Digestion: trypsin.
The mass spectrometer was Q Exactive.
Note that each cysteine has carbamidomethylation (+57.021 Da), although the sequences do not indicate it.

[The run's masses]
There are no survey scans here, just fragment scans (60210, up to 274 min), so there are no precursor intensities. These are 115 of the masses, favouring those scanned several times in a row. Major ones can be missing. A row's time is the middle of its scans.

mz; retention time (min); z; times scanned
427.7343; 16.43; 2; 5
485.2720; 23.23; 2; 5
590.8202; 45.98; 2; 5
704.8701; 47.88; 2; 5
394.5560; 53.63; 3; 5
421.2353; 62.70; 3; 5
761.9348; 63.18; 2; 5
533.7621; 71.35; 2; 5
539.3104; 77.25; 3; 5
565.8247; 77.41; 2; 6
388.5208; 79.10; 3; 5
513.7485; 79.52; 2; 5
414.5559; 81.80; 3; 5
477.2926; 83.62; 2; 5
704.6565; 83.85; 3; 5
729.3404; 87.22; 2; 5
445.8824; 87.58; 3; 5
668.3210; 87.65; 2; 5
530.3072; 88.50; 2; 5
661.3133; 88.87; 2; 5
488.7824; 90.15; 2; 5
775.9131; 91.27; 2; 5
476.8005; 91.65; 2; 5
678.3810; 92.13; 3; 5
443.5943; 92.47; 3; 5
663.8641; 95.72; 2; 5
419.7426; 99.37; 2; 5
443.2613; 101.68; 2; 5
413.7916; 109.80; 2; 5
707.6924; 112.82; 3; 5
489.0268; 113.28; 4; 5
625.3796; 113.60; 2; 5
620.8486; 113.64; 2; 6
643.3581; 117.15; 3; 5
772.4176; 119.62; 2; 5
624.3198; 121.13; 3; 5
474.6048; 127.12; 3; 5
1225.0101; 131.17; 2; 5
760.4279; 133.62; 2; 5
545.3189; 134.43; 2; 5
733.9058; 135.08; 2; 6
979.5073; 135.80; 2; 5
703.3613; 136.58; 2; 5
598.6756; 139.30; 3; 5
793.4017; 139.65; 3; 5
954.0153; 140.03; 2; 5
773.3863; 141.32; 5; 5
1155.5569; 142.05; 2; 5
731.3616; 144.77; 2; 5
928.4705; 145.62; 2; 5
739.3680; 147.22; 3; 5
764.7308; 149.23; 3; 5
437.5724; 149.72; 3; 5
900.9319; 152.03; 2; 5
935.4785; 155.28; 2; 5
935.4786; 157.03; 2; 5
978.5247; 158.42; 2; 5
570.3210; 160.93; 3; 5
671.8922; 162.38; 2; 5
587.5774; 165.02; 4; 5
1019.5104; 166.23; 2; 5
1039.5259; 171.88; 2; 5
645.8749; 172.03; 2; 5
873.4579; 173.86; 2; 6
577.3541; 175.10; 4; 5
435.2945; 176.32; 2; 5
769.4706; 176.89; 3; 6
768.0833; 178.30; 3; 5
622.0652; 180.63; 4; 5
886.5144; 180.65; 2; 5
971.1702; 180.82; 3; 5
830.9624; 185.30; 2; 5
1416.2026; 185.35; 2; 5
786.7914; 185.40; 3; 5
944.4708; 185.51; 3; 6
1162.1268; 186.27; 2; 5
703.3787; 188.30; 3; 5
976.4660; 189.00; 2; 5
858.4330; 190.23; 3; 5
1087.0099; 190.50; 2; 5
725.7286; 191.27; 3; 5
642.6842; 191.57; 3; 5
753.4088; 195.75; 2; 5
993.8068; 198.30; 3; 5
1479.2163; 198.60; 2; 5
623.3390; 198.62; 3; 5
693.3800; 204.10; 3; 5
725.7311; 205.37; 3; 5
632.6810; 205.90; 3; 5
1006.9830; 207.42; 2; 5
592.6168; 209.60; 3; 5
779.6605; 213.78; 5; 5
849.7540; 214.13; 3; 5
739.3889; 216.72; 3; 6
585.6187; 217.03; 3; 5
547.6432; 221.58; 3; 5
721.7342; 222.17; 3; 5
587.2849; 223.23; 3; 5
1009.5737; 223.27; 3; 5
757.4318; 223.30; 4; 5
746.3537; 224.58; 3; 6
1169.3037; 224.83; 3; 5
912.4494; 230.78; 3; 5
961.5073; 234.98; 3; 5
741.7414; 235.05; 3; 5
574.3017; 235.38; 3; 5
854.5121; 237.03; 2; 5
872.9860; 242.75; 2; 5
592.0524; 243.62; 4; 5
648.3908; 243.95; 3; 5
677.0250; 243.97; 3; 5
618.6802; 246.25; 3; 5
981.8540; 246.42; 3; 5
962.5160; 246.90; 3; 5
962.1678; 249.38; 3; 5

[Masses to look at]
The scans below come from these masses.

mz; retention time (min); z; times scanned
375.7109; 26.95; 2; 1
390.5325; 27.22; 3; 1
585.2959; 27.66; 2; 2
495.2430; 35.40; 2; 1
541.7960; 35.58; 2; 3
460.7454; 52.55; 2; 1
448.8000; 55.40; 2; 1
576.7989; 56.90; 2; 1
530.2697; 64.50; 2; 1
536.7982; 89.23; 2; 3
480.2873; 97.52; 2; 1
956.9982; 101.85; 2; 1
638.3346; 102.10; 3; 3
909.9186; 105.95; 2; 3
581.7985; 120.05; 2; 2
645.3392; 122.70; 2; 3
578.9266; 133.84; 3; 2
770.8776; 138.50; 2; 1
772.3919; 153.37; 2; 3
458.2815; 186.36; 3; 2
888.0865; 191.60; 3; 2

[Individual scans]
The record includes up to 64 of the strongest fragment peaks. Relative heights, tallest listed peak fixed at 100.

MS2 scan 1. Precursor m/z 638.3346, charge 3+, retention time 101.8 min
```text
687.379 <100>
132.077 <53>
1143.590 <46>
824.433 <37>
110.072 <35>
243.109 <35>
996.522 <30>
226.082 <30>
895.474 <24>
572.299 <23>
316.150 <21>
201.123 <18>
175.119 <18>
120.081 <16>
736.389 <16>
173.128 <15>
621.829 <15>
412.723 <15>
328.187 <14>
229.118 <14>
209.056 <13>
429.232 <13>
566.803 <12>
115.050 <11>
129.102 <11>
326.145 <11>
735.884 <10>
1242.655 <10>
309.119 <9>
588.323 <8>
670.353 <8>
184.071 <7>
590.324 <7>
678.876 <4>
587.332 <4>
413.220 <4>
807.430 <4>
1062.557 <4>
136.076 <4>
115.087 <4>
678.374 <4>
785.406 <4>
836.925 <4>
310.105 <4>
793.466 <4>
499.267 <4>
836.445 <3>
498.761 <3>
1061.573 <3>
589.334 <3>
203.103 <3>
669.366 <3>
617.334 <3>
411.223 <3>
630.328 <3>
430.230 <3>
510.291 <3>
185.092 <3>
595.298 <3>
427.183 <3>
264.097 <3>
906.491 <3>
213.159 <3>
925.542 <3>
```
Ranked matches:
* NQTVDLVFTAHPTQSVR (99%)
Labelled peaks:
- y1, 175.119
- y5, 590.324
- y6, 687.379
- y7, 824.433
- y7^2+, 412.723
- y8, 895.474
- y9, 996.522
- y9^2+, 498.761
- y10, 1143.590
- y10^2+, 572.299
- y11, 1242.655
- y11^2+, 621.829
- y12^2+, 678.374
- y13^2+, 735.884
- b2, 243.109
- y6-18, 669.366
- y6-17, 670.353
- b2-17, 226.082
- b3-18, 326.145
- int(TV-28), 173.128
- int(TV), 201.123
- int(LV), 213.159
- int(DL), 229.118
- int(TVD), 316.150
- int(VDL), 328.187
- int(TVDL), 429.232
- imm(H), 110.072
- imm(F), 120.081
- y9^2+ 13C, 499.267
- y12^2+ 13C, 678.876
- y13^2+ 13C, 736.389

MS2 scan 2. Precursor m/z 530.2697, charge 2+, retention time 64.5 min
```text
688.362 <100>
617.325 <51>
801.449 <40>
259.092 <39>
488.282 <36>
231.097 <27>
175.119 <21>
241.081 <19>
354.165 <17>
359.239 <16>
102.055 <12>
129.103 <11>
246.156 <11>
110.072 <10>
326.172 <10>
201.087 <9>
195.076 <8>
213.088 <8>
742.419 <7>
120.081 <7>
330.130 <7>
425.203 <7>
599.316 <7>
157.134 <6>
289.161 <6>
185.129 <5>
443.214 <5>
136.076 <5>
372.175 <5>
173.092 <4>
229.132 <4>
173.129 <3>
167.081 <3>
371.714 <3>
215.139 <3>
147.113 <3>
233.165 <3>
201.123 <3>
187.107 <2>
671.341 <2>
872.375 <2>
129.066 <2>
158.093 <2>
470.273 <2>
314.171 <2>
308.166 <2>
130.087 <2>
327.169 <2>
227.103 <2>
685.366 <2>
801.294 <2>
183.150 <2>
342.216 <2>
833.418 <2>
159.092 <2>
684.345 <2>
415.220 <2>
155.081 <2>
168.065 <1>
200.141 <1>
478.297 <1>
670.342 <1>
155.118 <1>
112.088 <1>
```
Ranked matches:
* EEIAEEIAR (99%)
Labelled peaks:
- y1, 175.119
- y2, 246.156
- y3, 359.239
- y4, 488.282
- y5, 617.325
- y6, 688.362
- y7, 801.449
- b2, 259.092
- b3, 372.175
- b4, 443.214
- y1-17, 158.093
- y2-17, 229.132
- y3-17, 342.216
- y4-18, 470.273
- y5-18, 599.316
- y6-17, 671.341
- b2-18, 241.081
- b3-18, 354.165
- b4-18, 425.203
- a1, 102.055
- a2, 231.097
- a4, 415.220
- int(IA-28), 157.134
- int(AE-28), 173.092
- int(IA), 185.129
- int(AE), 201.087
- int(EIA), 314.171
- int(AEE), 330.130
- imm(R-17), 112.088

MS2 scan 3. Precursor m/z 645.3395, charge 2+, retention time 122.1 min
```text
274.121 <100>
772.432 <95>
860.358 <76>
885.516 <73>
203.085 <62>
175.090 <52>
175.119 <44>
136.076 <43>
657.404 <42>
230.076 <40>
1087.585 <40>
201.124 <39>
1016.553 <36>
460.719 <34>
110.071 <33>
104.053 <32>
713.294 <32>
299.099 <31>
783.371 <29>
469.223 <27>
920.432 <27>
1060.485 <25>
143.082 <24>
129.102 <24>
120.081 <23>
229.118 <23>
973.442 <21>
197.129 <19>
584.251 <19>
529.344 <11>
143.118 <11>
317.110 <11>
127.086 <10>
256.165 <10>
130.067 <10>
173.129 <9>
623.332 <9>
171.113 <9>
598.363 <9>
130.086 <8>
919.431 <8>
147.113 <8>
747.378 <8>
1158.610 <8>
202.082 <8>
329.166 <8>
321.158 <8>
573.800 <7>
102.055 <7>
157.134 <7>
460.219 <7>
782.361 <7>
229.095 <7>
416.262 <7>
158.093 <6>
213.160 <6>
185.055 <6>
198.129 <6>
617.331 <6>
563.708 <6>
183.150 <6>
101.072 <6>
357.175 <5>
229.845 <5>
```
Ranked matches: no peptide assigned

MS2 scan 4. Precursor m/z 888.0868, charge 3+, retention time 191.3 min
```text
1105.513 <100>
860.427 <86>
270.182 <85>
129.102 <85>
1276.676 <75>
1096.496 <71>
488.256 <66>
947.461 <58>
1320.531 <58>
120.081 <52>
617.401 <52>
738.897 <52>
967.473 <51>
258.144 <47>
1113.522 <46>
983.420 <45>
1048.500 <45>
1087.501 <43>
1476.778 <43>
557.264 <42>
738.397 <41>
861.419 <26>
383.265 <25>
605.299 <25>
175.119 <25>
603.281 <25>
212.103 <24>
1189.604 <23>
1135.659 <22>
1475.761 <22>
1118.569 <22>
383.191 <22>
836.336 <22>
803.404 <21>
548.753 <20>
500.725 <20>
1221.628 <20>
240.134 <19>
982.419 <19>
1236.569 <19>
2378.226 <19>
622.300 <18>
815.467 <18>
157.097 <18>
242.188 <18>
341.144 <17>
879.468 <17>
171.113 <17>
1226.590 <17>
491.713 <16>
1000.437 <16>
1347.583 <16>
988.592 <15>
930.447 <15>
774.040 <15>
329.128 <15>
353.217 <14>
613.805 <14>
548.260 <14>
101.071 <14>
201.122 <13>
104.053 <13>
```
Ranked matches:
* QPEHVMMFLLAEMGTSGSLDGQQR (99%)
Labelled peaks:
- y1, 175.119
- y4, 488.256
- y5, 603.281
- y7, 803.404
- y8, 860.427
- y9, 947.461
- y10, 1048.500
- y11, 1105.513
- y12, 1236.569
- b8, 1000.437
- b8^2+, 500.725
- b9, 1113.522
- b9^2+, 557.264
- b10, 1226.590
- b10^2+, 613.805
- y11-18, 1087.501
- y13-18, 1347.583
- b7-17, 836.336
- b8-18, 982.419
- b8-17, 983.420
- b8-18^2+, 491.713
- b9-17, 1096.496
- b9-18^2+, 548.260
- b9-17^2+, 548.753
- b10-17^2+, 605.299
- a1, 101.071
- int(SL), 201.122
- int(GSL-18), 240.134
- int(GSL), 258.144
- imm(M), 104.053
- imm(F), 120.081

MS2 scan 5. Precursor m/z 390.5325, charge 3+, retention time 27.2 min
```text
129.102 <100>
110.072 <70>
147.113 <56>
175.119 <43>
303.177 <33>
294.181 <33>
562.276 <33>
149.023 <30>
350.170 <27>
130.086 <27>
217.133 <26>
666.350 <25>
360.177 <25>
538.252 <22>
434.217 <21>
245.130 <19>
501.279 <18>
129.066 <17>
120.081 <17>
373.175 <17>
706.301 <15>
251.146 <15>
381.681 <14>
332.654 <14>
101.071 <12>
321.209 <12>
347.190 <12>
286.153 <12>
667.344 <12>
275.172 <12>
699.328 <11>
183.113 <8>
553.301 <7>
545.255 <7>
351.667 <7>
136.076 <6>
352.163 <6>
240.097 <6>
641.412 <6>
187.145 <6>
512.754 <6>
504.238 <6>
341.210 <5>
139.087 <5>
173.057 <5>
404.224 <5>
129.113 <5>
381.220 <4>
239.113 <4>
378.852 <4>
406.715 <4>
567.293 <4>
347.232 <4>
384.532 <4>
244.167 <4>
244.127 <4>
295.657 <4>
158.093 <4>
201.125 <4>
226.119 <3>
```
Ranked matches:
* QQTLHQMQR (99%)
Labelled peaks:
- y1, 175.119
- y2, 303.177
- y3, 434.217
- y4, 562.276
- y5, 699.328
- y5^2+, 350.170
- y6^2+, 406.715
- y1-17, 158.093
- y2-17, 286.153
- y8-17^2+, 512.754
- b2-18, 239.113
- b2-17, 240.097
- b5-18^2+, 295.657
- b6-17^2+, 360.177
- a1, 101.071
- prec-18^3+, 384.532
- imm(H), 110.072
- imm(R), 129.113

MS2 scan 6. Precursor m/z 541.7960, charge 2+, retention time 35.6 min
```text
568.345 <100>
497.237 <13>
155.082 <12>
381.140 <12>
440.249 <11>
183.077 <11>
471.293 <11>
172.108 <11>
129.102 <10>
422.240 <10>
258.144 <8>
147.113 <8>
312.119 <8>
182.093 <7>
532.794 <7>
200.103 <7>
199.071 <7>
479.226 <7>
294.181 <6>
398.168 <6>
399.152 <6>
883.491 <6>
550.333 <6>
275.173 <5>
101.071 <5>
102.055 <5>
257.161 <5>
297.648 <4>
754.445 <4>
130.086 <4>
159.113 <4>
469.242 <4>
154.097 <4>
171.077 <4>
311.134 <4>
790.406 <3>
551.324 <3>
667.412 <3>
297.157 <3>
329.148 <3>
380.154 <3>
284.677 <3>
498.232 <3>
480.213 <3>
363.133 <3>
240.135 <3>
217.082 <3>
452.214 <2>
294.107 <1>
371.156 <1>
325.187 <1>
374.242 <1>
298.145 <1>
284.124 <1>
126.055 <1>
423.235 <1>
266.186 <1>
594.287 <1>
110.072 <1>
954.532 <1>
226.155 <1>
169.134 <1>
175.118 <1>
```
Ranked matches:
* QAESVPPVQK (99%)
Labelled peaks:
- y1, 147.113
- y2, 275.173
- y3, 374.242
- y4, 471.293
- y5, 568.345
- y5^2+, 284.677
- y6, 667.412
- y7, 754.445
- y8, 883.491
- y9, 954.532
- b2, 200.103
- b3, 329.148
- y1-18, 129.102
- y1-17, 130.086
- y2-18, 257.161
- y2-17, 258.144
- y5-17, 551.324
- b2-18, 182.093
- b2-17, 183.077
- b3-18, 311.134
- b3-17, 312.119
- b4-18, 398.168
- b4-17, 399.152
- b5-18, 497.237
- b6-18, 594.287
- b8-18, 790.406
- a1, 101.071
- a2, 172.108
- prec-18^2+, 532.794
- int(ES-18), 199.071
- int(ES), 217.082
- int(VPP), 294.181
- int(PVQ), 325.187
- int(PPVQ), 422.240
- imm(E), 102.055

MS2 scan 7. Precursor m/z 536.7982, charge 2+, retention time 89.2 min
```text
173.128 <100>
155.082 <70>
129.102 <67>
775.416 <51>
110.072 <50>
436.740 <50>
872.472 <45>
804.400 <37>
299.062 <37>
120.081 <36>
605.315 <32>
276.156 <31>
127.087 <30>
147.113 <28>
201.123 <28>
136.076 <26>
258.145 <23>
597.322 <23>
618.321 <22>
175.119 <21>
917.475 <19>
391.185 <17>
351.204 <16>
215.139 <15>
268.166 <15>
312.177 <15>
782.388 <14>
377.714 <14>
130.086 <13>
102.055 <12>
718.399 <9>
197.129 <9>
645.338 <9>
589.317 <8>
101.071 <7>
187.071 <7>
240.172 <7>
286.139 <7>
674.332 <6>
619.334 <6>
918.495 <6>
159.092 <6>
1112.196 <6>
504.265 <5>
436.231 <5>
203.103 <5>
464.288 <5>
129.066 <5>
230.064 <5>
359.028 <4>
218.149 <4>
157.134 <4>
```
Ranked matches:
* SLPGITIDEK (99%)
Labelled peaks:
- y1, 147.113
- y2, 276.156
- y3, 391.185
- y4, 504.265
- y5, 605.315
- y6, 718.399
- y7, 775.416
- y8, 872.472
- y8^2+, 436.740
- b2, 201.123
- y1-18, 129.102
- y1-17, 130.086
- y2-18, 258.145
- a2, 173.128
- int(LPG), 268.166
- int(PGITID), 597.322
- imm(E), 102.055

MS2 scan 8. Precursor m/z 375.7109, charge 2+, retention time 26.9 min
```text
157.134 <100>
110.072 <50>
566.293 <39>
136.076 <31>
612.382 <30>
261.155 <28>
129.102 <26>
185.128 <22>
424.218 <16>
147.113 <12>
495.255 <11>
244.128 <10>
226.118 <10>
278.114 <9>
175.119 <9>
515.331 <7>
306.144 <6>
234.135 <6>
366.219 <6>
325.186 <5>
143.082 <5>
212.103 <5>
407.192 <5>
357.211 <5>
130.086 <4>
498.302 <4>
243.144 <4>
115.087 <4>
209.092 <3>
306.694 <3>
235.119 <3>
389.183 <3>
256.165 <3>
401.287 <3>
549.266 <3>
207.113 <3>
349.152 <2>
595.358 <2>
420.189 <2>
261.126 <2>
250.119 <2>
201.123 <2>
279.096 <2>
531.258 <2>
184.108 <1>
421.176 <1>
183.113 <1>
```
Ranked matches:
* AIAAYNK (99%)
Labelled peaks:
- y1, 147.113
- y2, 261.155
- y3, 424.218
- y4, 495.255
- y5, 566.293
- b2, 185.128
- b3, 256.165
- y1-18, 129.102
- y1-17, 130.086
- y2-18, 243.144
- y2-17, 244.128
- y3-17, 407.192
- y5-17, 549.266
- a2, 157.134
- int(AA-28), 115.087
- int(AA), 143.082
- int(YN-28), 250.119
- int(YN), 278.114
- int(AAY), 306.144
- int(AYN), 349.152
- int(AAYN), 420.189
- imm(Y), 136.076

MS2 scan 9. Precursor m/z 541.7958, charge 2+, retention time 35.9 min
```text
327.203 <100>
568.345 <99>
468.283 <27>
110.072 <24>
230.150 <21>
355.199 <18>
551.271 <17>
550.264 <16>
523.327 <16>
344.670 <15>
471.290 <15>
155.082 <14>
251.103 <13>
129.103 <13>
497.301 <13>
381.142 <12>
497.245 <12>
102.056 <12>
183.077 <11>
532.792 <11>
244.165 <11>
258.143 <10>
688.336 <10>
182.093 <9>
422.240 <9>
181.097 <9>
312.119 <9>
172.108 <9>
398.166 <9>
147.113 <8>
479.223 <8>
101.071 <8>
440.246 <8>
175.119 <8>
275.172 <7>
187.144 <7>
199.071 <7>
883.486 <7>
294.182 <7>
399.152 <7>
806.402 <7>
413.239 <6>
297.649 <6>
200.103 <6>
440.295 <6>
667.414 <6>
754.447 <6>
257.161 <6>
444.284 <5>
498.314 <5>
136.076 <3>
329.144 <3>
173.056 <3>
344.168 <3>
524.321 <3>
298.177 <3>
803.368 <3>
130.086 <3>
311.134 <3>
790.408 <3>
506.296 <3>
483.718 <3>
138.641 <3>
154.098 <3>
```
The same precursor as scan 6 and at about the same time. Shared peaks include scan 6's b3, y1, y2, y4, y5, y6, y7 and y8.
Ranked matches:
* QAESVPPVQK (99%)
Labelled peaks:
- y1, 147.113
- y2, 275.172
- y4, 471.290
- y5, 568.345
- y6, 667.414
- y7, 754.447
- y8, 883.486
- b2, 200.103
- b3, 329.144
- y1-18, 129.103
- y1-17, 130.086
- y2-18, 257.161
- y2-17, 258.143
- b2-18, 182.093
- b2-17, 183.077
- b3-18, 311.134
- b3-17, 312.119
- b4-18, 398.166
- b4-17, 399.152
- b8-18, 790.408
- a1, 101.071
- a2, 172.108
- prec-18^2+, 532.792
- int(VPP), 294.182
- int(PPVQ), 422.240
- imm(E), 102.056

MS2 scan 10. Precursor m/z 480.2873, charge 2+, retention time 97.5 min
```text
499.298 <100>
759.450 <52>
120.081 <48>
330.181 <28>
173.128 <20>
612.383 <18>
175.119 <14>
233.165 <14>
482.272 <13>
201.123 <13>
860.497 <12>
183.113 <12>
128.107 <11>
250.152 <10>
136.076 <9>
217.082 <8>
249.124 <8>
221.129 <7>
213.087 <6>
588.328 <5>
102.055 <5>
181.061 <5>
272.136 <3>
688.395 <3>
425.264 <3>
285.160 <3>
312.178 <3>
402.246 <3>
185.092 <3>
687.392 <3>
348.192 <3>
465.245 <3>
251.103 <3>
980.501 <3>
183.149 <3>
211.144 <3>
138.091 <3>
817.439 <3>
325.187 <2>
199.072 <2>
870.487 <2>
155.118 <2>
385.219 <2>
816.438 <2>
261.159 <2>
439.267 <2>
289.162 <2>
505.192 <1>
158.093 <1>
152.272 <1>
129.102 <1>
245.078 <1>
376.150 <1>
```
Ranked matches:
* VTFIPLNR (95%)
Labelled peaks:
- y1, 175.119
- y2, 289.162
- y3, 402.246
- y4, 499.298
- y4^2+, 250.152
- y5, 612.383
- y6, 759.450
- y7, 860.497
- b2, 201.123
- b3, 348.192
- y1-17, 158.093
- y2-17, 272.136
- y3-17, 385.219
- y4-17, 482.272
- b2-18, 183.113
- b3-18, 330.181
- a2, 173.128
- int(IP-28), 183.149
- int(IP), 211.144
- int(TF-28), 221.129
- int(FI-28), 233.165
- int(TF), 249.124
- int(FI), 261.159
- int(PLN), 325.187
- imm(F), 120.081
Probable co-eluting peptide: DEPDYEVYLHR (3+), giving b2 245.078, y2 312.178, y3 425.264, y4 588.328, y5 687.392, y6 816.438

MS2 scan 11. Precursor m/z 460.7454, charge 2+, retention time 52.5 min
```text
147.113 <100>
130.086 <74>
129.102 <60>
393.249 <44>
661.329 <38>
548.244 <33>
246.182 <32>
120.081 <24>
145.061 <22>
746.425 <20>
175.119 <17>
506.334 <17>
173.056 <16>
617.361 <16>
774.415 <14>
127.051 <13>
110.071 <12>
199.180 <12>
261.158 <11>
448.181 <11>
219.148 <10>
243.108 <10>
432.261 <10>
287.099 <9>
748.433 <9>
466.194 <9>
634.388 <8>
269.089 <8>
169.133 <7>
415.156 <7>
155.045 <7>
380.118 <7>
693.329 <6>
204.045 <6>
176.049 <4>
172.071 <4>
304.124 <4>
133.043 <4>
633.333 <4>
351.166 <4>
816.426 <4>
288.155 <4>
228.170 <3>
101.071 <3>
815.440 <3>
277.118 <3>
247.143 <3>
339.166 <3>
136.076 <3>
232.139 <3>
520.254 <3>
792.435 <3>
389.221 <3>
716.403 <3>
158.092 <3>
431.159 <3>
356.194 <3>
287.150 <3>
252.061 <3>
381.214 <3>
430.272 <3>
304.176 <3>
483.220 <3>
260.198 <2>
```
Ranked matches:
* DGNQIFVK (99%)
Labelled peaks:
- y1, 147.113
- y2, 246.182
- y3, 393.249
- y4, 506.334
- y5, 634.388
- y6, 748.433
- b2, 173.056
- b3, 287.099
- b4, 415.156
- y1-18, 129.102
- y1-17, 130.086
- y2-18, 228.170
- y5-17, 617.361
- b2-18, 155.045
- b3-18, 269.089
- a2, 145.061
- int(GN), 172.071
- int(FV-28), 219.148
- int(NQ), 243.108
- int(FV), 247.143
- int(IF), 261.158
- int(NQI), 356.194
- int(QIF), 389.221
- imm(Q), 101.071
- imm(F), 120.081

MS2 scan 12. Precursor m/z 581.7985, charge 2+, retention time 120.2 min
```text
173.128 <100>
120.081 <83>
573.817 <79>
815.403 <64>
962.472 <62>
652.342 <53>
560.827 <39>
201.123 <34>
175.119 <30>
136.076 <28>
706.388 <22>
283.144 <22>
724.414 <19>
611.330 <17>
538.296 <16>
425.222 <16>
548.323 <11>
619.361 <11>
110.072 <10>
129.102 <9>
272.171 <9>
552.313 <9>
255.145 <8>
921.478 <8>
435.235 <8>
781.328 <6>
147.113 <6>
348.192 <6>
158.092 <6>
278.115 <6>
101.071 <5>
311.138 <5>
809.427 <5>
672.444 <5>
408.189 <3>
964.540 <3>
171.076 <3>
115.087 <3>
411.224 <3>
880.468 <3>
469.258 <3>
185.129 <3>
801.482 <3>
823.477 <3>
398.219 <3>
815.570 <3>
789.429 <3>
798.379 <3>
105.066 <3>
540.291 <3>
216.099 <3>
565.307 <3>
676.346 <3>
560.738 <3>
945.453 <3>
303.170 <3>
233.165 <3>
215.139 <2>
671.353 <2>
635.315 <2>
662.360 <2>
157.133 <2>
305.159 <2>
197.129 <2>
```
Ranked matches:
* SLFYNISYR (99%)
Labelled peaks:
- y1, 175.119
- y4, 538.296
- y5, 652.342
- y6, 815.403
- y7, 962.472
- b2, 201.123
- b3, 348.192
- y1-17, 158.092
- y3-17, 408.189
- y5-17, 635.315
- y6-17, 798.379
- y7-17, 945.453
- a2, 173.128
- int(YN), 278.115
- int(FY-28), 283.144
- int(FY), 311.138
- imm(F), 120.081
- imm(Y), 136.076

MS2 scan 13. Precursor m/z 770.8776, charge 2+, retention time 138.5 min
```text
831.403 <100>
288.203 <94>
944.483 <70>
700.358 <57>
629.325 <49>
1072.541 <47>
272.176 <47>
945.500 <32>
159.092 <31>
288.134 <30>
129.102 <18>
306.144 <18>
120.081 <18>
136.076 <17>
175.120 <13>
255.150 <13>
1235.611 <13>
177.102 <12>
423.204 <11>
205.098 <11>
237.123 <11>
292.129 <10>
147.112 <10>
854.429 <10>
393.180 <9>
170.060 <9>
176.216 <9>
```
Ranked matches:
* GFTYQIMAPEDLR (99%)
Labelled peaks:
- y1, 175.120
- y2, 288.203
- y5, 629.325
- y6, 700.358
- y7, 831.403
- y8, 944.483
- y9, 1072.541
- y10, 1235.611
- b2, 205.098
- b3, 306.144
- b3-18, 288.134
- a2, 177.102
- int(YQ), 292.129
- imm(F), 120.081
- imm(Y), 136.076

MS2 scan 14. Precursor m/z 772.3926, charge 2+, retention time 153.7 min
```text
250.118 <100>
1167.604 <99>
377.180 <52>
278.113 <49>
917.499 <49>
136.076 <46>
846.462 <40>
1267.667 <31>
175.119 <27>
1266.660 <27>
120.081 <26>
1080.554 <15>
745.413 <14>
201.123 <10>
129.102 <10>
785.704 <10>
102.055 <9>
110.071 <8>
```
Ranked matches:
* NYVSYATSLLQER (99%)
Labelled peaks:
- y1, 175.119
- y6, 745.413
- y7, 846.462
- y8, 917.499
- y9, 1080.554
- y10, 1167.604
- y11, 1266.660
- b2, 278.113
- b3, 377.180
- a2, 250.118
- int(SL), 201.123
- imm(E), 102.055
- imm(Y), 136.076
- y11 13C, 1267.667

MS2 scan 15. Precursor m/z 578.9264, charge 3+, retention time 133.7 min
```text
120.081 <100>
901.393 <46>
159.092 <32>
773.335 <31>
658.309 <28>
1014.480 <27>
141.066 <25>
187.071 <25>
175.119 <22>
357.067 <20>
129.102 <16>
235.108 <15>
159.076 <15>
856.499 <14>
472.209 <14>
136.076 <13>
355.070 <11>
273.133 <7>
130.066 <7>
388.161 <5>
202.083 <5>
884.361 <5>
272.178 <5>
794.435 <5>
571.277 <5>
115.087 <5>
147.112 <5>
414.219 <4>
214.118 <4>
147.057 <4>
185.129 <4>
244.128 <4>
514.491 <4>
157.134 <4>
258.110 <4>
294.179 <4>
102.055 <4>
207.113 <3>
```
Ranked matches:
* ADFSNWLQDSVCHR (99%)
Labelled peaks:
- y1, 175.119
- y3, 472.209
- y4, 571.277
- y5, 658.309
- y6, 773.335
- y7, 901.393
- y8, 1014.480
- b2, 187.071
- y7-17, 884.361
- a2, 159.076
- int(SN), 202.083
- int(FS-28), 207.113
- int(FS), 235.108
- int(SNW), 388.161
- imm(F), 120.081
- imm(W), 159.092

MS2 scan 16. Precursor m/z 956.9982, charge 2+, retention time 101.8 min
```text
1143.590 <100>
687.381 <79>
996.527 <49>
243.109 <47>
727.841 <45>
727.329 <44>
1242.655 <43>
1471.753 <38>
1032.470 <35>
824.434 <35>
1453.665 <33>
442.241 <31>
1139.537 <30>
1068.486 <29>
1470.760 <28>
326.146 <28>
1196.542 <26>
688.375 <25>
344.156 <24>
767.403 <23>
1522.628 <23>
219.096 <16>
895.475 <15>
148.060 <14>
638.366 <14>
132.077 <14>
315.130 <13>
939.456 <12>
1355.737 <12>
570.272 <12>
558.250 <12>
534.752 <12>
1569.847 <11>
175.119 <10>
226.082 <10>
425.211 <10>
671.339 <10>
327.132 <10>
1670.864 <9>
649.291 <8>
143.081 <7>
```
The same neutral mass as scan 1, in a different charge state and at about the same time. The peaks in common include that scan's b2, y1, y6, y7, y8, y9, y10 and y11.
Ranked matches:
* NQTVDLVFTAHPTQSVR (99%)
Labelled peaks:
- y1, 175.119
- y6, 687.381
- y7, 824.434
- y8, 895.475
- y9, 996.527
- y10, 1143.590
- y11, 1242.655
- y12, 1355.737
- y13, 1470.760
- y14, 1569.847
- y15, 1670.864
- b2, 243.109
- b3, 344.156
- b5, 558.250
- b6, 671.339
- b2-17, 226.082
- b3-18, 326.146
- b3-17, 327.132
- b4-18, 425.211
- y13 13C, 1471.753

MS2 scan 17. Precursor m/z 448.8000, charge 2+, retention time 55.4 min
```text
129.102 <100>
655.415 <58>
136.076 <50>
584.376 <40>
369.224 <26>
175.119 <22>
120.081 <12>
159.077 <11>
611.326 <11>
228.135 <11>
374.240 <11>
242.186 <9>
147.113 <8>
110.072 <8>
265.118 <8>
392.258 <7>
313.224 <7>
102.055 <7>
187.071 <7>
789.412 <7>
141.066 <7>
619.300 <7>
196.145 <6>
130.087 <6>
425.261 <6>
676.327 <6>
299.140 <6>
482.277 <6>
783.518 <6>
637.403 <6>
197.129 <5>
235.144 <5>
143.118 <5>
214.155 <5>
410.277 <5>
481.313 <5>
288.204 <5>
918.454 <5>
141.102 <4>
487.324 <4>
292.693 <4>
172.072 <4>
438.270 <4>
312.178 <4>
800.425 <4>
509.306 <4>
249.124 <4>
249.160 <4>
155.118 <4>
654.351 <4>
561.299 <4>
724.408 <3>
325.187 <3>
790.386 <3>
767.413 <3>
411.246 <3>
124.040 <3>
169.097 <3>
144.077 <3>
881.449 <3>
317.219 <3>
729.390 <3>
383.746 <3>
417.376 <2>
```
Ranked matches:
* LKAPLGGLK (99%)
Labelled peaks:
- y1, 147.113
- y3, 317.219
- y4, 374.240
- y5, 487.324
- y6, 584.376
- y6^2+, 292.693
- y7, 655.415
- y8^2+, 392.258
- b2, 242.186
- b3, 313.224
- b4, 410.277
- b7, 637.403
- y1-18, 129.102
- y1-17, 130.087
- y8-17^2+, 383.746
- b4-17^2+, 197.129
- int(LGG), 228.135
- int(PLGG), 325.187
- int(PLGGL), 438.270

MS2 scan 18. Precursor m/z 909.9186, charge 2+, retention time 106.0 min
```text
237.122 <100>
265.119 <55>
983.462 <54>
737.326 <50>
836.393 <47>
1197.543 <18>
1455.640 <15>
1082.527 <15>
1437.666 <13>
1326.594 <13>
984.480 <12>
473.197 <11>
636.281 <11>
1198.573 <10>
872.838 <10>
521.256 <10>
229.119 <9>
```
Ranked matches:
* TYVEEDVFVTDESGTK (99%)
Labelled peaks:
- y5, 521.256
- y6, 636.281
- y7, 737.326
- y8, 836.393
- y9, 983.462
- y10, 1082.527
- y11, 1197.543
- y12, 1326.594
- y13, 1455.640
- b2, 265.119
- a2, 237.122

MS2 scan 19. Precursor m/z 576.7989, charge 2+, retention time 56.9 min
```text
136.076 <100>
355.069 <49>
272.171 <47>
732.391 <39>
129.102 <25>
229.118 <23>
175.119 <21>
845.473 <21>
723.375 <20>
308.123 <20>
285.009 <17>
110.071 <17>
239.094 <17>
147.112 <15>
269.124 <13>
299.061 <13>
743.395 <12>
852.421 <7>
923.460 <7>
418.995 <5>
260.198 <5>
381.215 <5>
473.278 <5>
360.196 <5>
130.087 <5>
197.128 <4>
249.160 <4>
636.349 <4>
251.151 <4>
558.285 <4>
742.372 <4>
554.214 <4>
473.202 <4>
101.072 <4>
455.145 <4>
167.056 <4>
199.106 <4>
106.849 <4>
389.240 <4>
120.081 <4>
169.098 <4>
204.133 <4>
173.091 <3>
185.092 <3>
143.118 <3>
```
Ranked matches:
* SGYLSQQEIK (85%)
Labelled peaks:
- y1, 147.112
- y2, 260.198
- y3, 389.240
- y6, 732.391
- y7, 845.473
- b3, 308.123
- y1-18, 129.102
- y1-17, 130.087
- int(SQQE), 473.202
- imm(Q), 101.072
- imm(Y), 136.076

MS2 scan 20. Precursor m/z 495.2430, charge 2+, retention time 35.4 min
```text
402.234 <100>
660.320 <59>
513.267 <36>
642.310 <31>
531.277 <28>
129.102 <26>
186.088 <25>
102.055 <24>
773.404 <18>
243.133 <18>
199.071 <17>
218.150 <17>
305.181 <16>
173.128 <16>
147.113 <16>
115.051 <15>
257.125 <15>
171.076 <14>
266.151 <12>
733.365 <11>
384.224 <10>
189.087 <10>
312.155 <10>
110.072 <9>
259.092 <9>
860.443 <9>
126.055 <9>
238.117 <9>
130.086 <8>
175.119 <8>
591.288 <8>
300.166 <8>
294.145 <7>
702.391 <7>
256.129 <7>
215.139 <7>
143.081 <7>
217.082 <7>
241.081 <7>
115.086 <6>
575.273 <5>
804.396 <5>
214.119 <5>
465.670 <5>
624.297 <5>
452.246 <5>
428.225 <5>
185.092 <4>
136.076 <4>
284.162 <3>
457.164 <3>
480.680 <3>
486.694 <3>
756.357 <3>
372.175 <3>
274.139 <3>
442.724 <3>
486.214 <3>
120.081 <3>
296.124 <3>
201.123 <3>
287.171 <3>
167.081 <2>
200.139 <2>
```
Ranked matches:
* ESLEEPSAK (99%)
Labelled peaks:
- y1, 147.113
- y2, 218.150
- y3, 305.181
- y4, 402.234
- y5, 531.277
- y6, 660.320
- y7, 773.404
- y8, 860.443
- b2, 217.082
- y1-18, 129.102
- y1-17, 130.086
- y2-18, 200.139
- y2-17, 201.123
- y3-18, 287.171
- y4-18, 384.224
- y5-18, 513.267
- y6-18, 642.310
- b2-18, 199.071
- b3-18, 312.155
- a1, 102.055
- a2, 189.087
- int(PS-18), 167.081
- int(PS), 185.092
- int(LE-28), 215.139
- int(PSA-18), 238.117
- int(EE-18), 241.081
- int(LE), 243.133
- int(PSA), 256.129
- int(EE), 259.092
- int(LEE), 372.175

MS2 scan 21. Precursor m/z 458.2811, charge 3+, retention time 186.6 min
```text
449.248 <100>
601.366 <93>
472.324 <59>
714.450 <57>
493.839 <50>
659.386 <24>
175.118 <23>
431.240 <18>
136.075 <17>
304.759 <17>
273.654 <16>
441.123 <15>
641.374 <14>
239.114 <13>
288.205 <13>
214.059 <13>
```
Ranked matches:
* HTPLPLLEALLR (99%)
Labelled peaks:
- y1, 175.118
- y2, 288.205
- y4, 472.324
- y5, 601.366
- y6, 714.450
- b2, 239.114
- b4, 449.248
- b5^2+, 273.654
- b6, 659.386
- b4-18, 431.240
- b6-18, 641.374

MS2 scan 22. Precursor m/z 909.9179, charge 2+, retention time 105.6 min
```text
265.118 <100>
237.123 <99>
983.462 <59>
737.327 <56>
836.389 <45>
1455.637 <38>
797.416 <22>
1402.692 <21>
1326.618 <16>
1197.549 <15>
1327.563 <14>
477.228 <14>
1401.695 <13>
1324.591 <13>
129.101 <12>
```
Same precursor as scan 18 and at about the same time. The peaks in common include that scan's b2, y7, y8, y9, y11, y12 and y13.
Ranked matches:
* TYVEEDVFVTDESGTK (90%)
Labelled peaks:
- y7, 737.327
- y8, 836.389
- y9, 983.462
- y11, 1197.549
- y12, 1326.618
- y13, 1455.637
- b2, 265.118
- y1-18, 129.101
- a2, 237.123

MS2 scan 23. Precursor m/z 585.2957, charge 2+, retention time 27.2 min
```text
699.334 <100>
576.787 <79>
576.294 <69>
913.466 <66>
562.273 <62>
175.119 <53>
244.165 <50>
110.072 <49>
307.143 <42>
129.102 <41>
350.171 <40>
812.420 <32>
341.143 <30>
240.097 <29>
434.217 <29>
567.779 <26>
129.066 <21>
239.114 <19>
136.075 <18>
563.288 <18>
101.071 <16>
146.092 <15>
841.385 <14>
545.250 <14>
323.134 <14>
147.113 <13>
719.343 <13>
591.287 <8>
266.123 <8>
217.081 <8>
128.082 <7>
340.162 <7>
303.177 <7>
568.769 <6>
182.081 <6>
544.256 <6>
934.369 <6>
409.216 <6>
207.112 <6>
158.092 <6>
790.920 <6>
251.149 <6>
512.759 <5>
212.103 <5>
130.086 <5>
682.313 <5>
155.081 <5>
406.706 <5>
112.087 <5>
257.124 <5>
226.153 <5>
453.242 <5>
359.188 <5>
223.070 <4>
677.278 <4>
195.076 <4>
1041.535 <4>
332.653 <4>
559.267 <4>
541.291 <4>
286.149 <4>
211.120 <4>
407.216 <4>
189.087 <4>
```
Same neutral mass as scan 5, at another charge and at about the same time. Recurring here: that scan's y1, y2, y3, y4, y5 and y5^2+.
Ranked matches:
* QQTLHQMQR (99%)
Labelled peaks:
- y1, 175.119
- y2, 303.177
- y3, 434.217
- y4, 562.273
- y5, 699.334
- y5^2+, 350.171
- y6, 812.420
- y7, 913.466
- b2, 257.124
- y1-17, 158.092
- y2-17, 286.149
- y4-17, 545.250
- y5-17, 682.313
- b2-18, 239.114
- b2-17, 240.097
- b3-18, 340.162
- b3-17, 341.143
- b4-18, 453.242
- b5-17, 591.287
- b6-17, 719.343
- a1, 101.071
- prec-18^2+, 576.294
- prec-17^2+, 576.787
- int(LH), 251.149
- int(HQ), 266.123
- imm(H), 110.072
- imm(R-17), 112.087

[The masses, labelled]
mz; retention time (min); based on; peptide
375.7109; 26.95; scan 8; AIAAYNK
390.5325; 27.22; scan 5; QQTLHQMQR
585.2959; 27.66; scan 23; QQTLHQMQR
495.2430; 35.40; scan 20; ESLEEPSAK
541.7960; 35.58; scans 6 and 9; QAESVPPVQK
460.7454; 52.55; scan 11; DGNQIFVK
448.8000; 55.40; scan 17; LKAPLGGLK
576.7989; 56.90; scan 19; SGYLSQQEIK
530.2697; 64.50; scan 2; EEIAEEIAR
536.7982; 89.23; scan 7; SLPGITIDEK
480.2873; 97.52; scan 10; VTFIPLNR
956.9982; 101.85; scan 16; NQTVDLVFTAHPTQSVR
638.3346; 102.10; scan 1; NQTVDLVFTAHPTQSVR
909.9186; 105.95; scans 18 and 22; TYVEEDVFVTDESGTK
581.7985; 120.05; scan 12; SLFYNISYR
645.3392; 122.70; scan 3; unknown
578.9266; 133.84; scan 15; ADFSNWLQDSVCHR
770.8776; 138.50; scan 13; GFTYQIMAPEDLR
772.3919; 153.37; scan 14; NYVSYATSLLQER
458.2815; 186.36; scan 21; HTPLPLLEALLR
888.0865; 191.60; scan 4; QPEHVMMFLLAEMGTSGSLDGQQR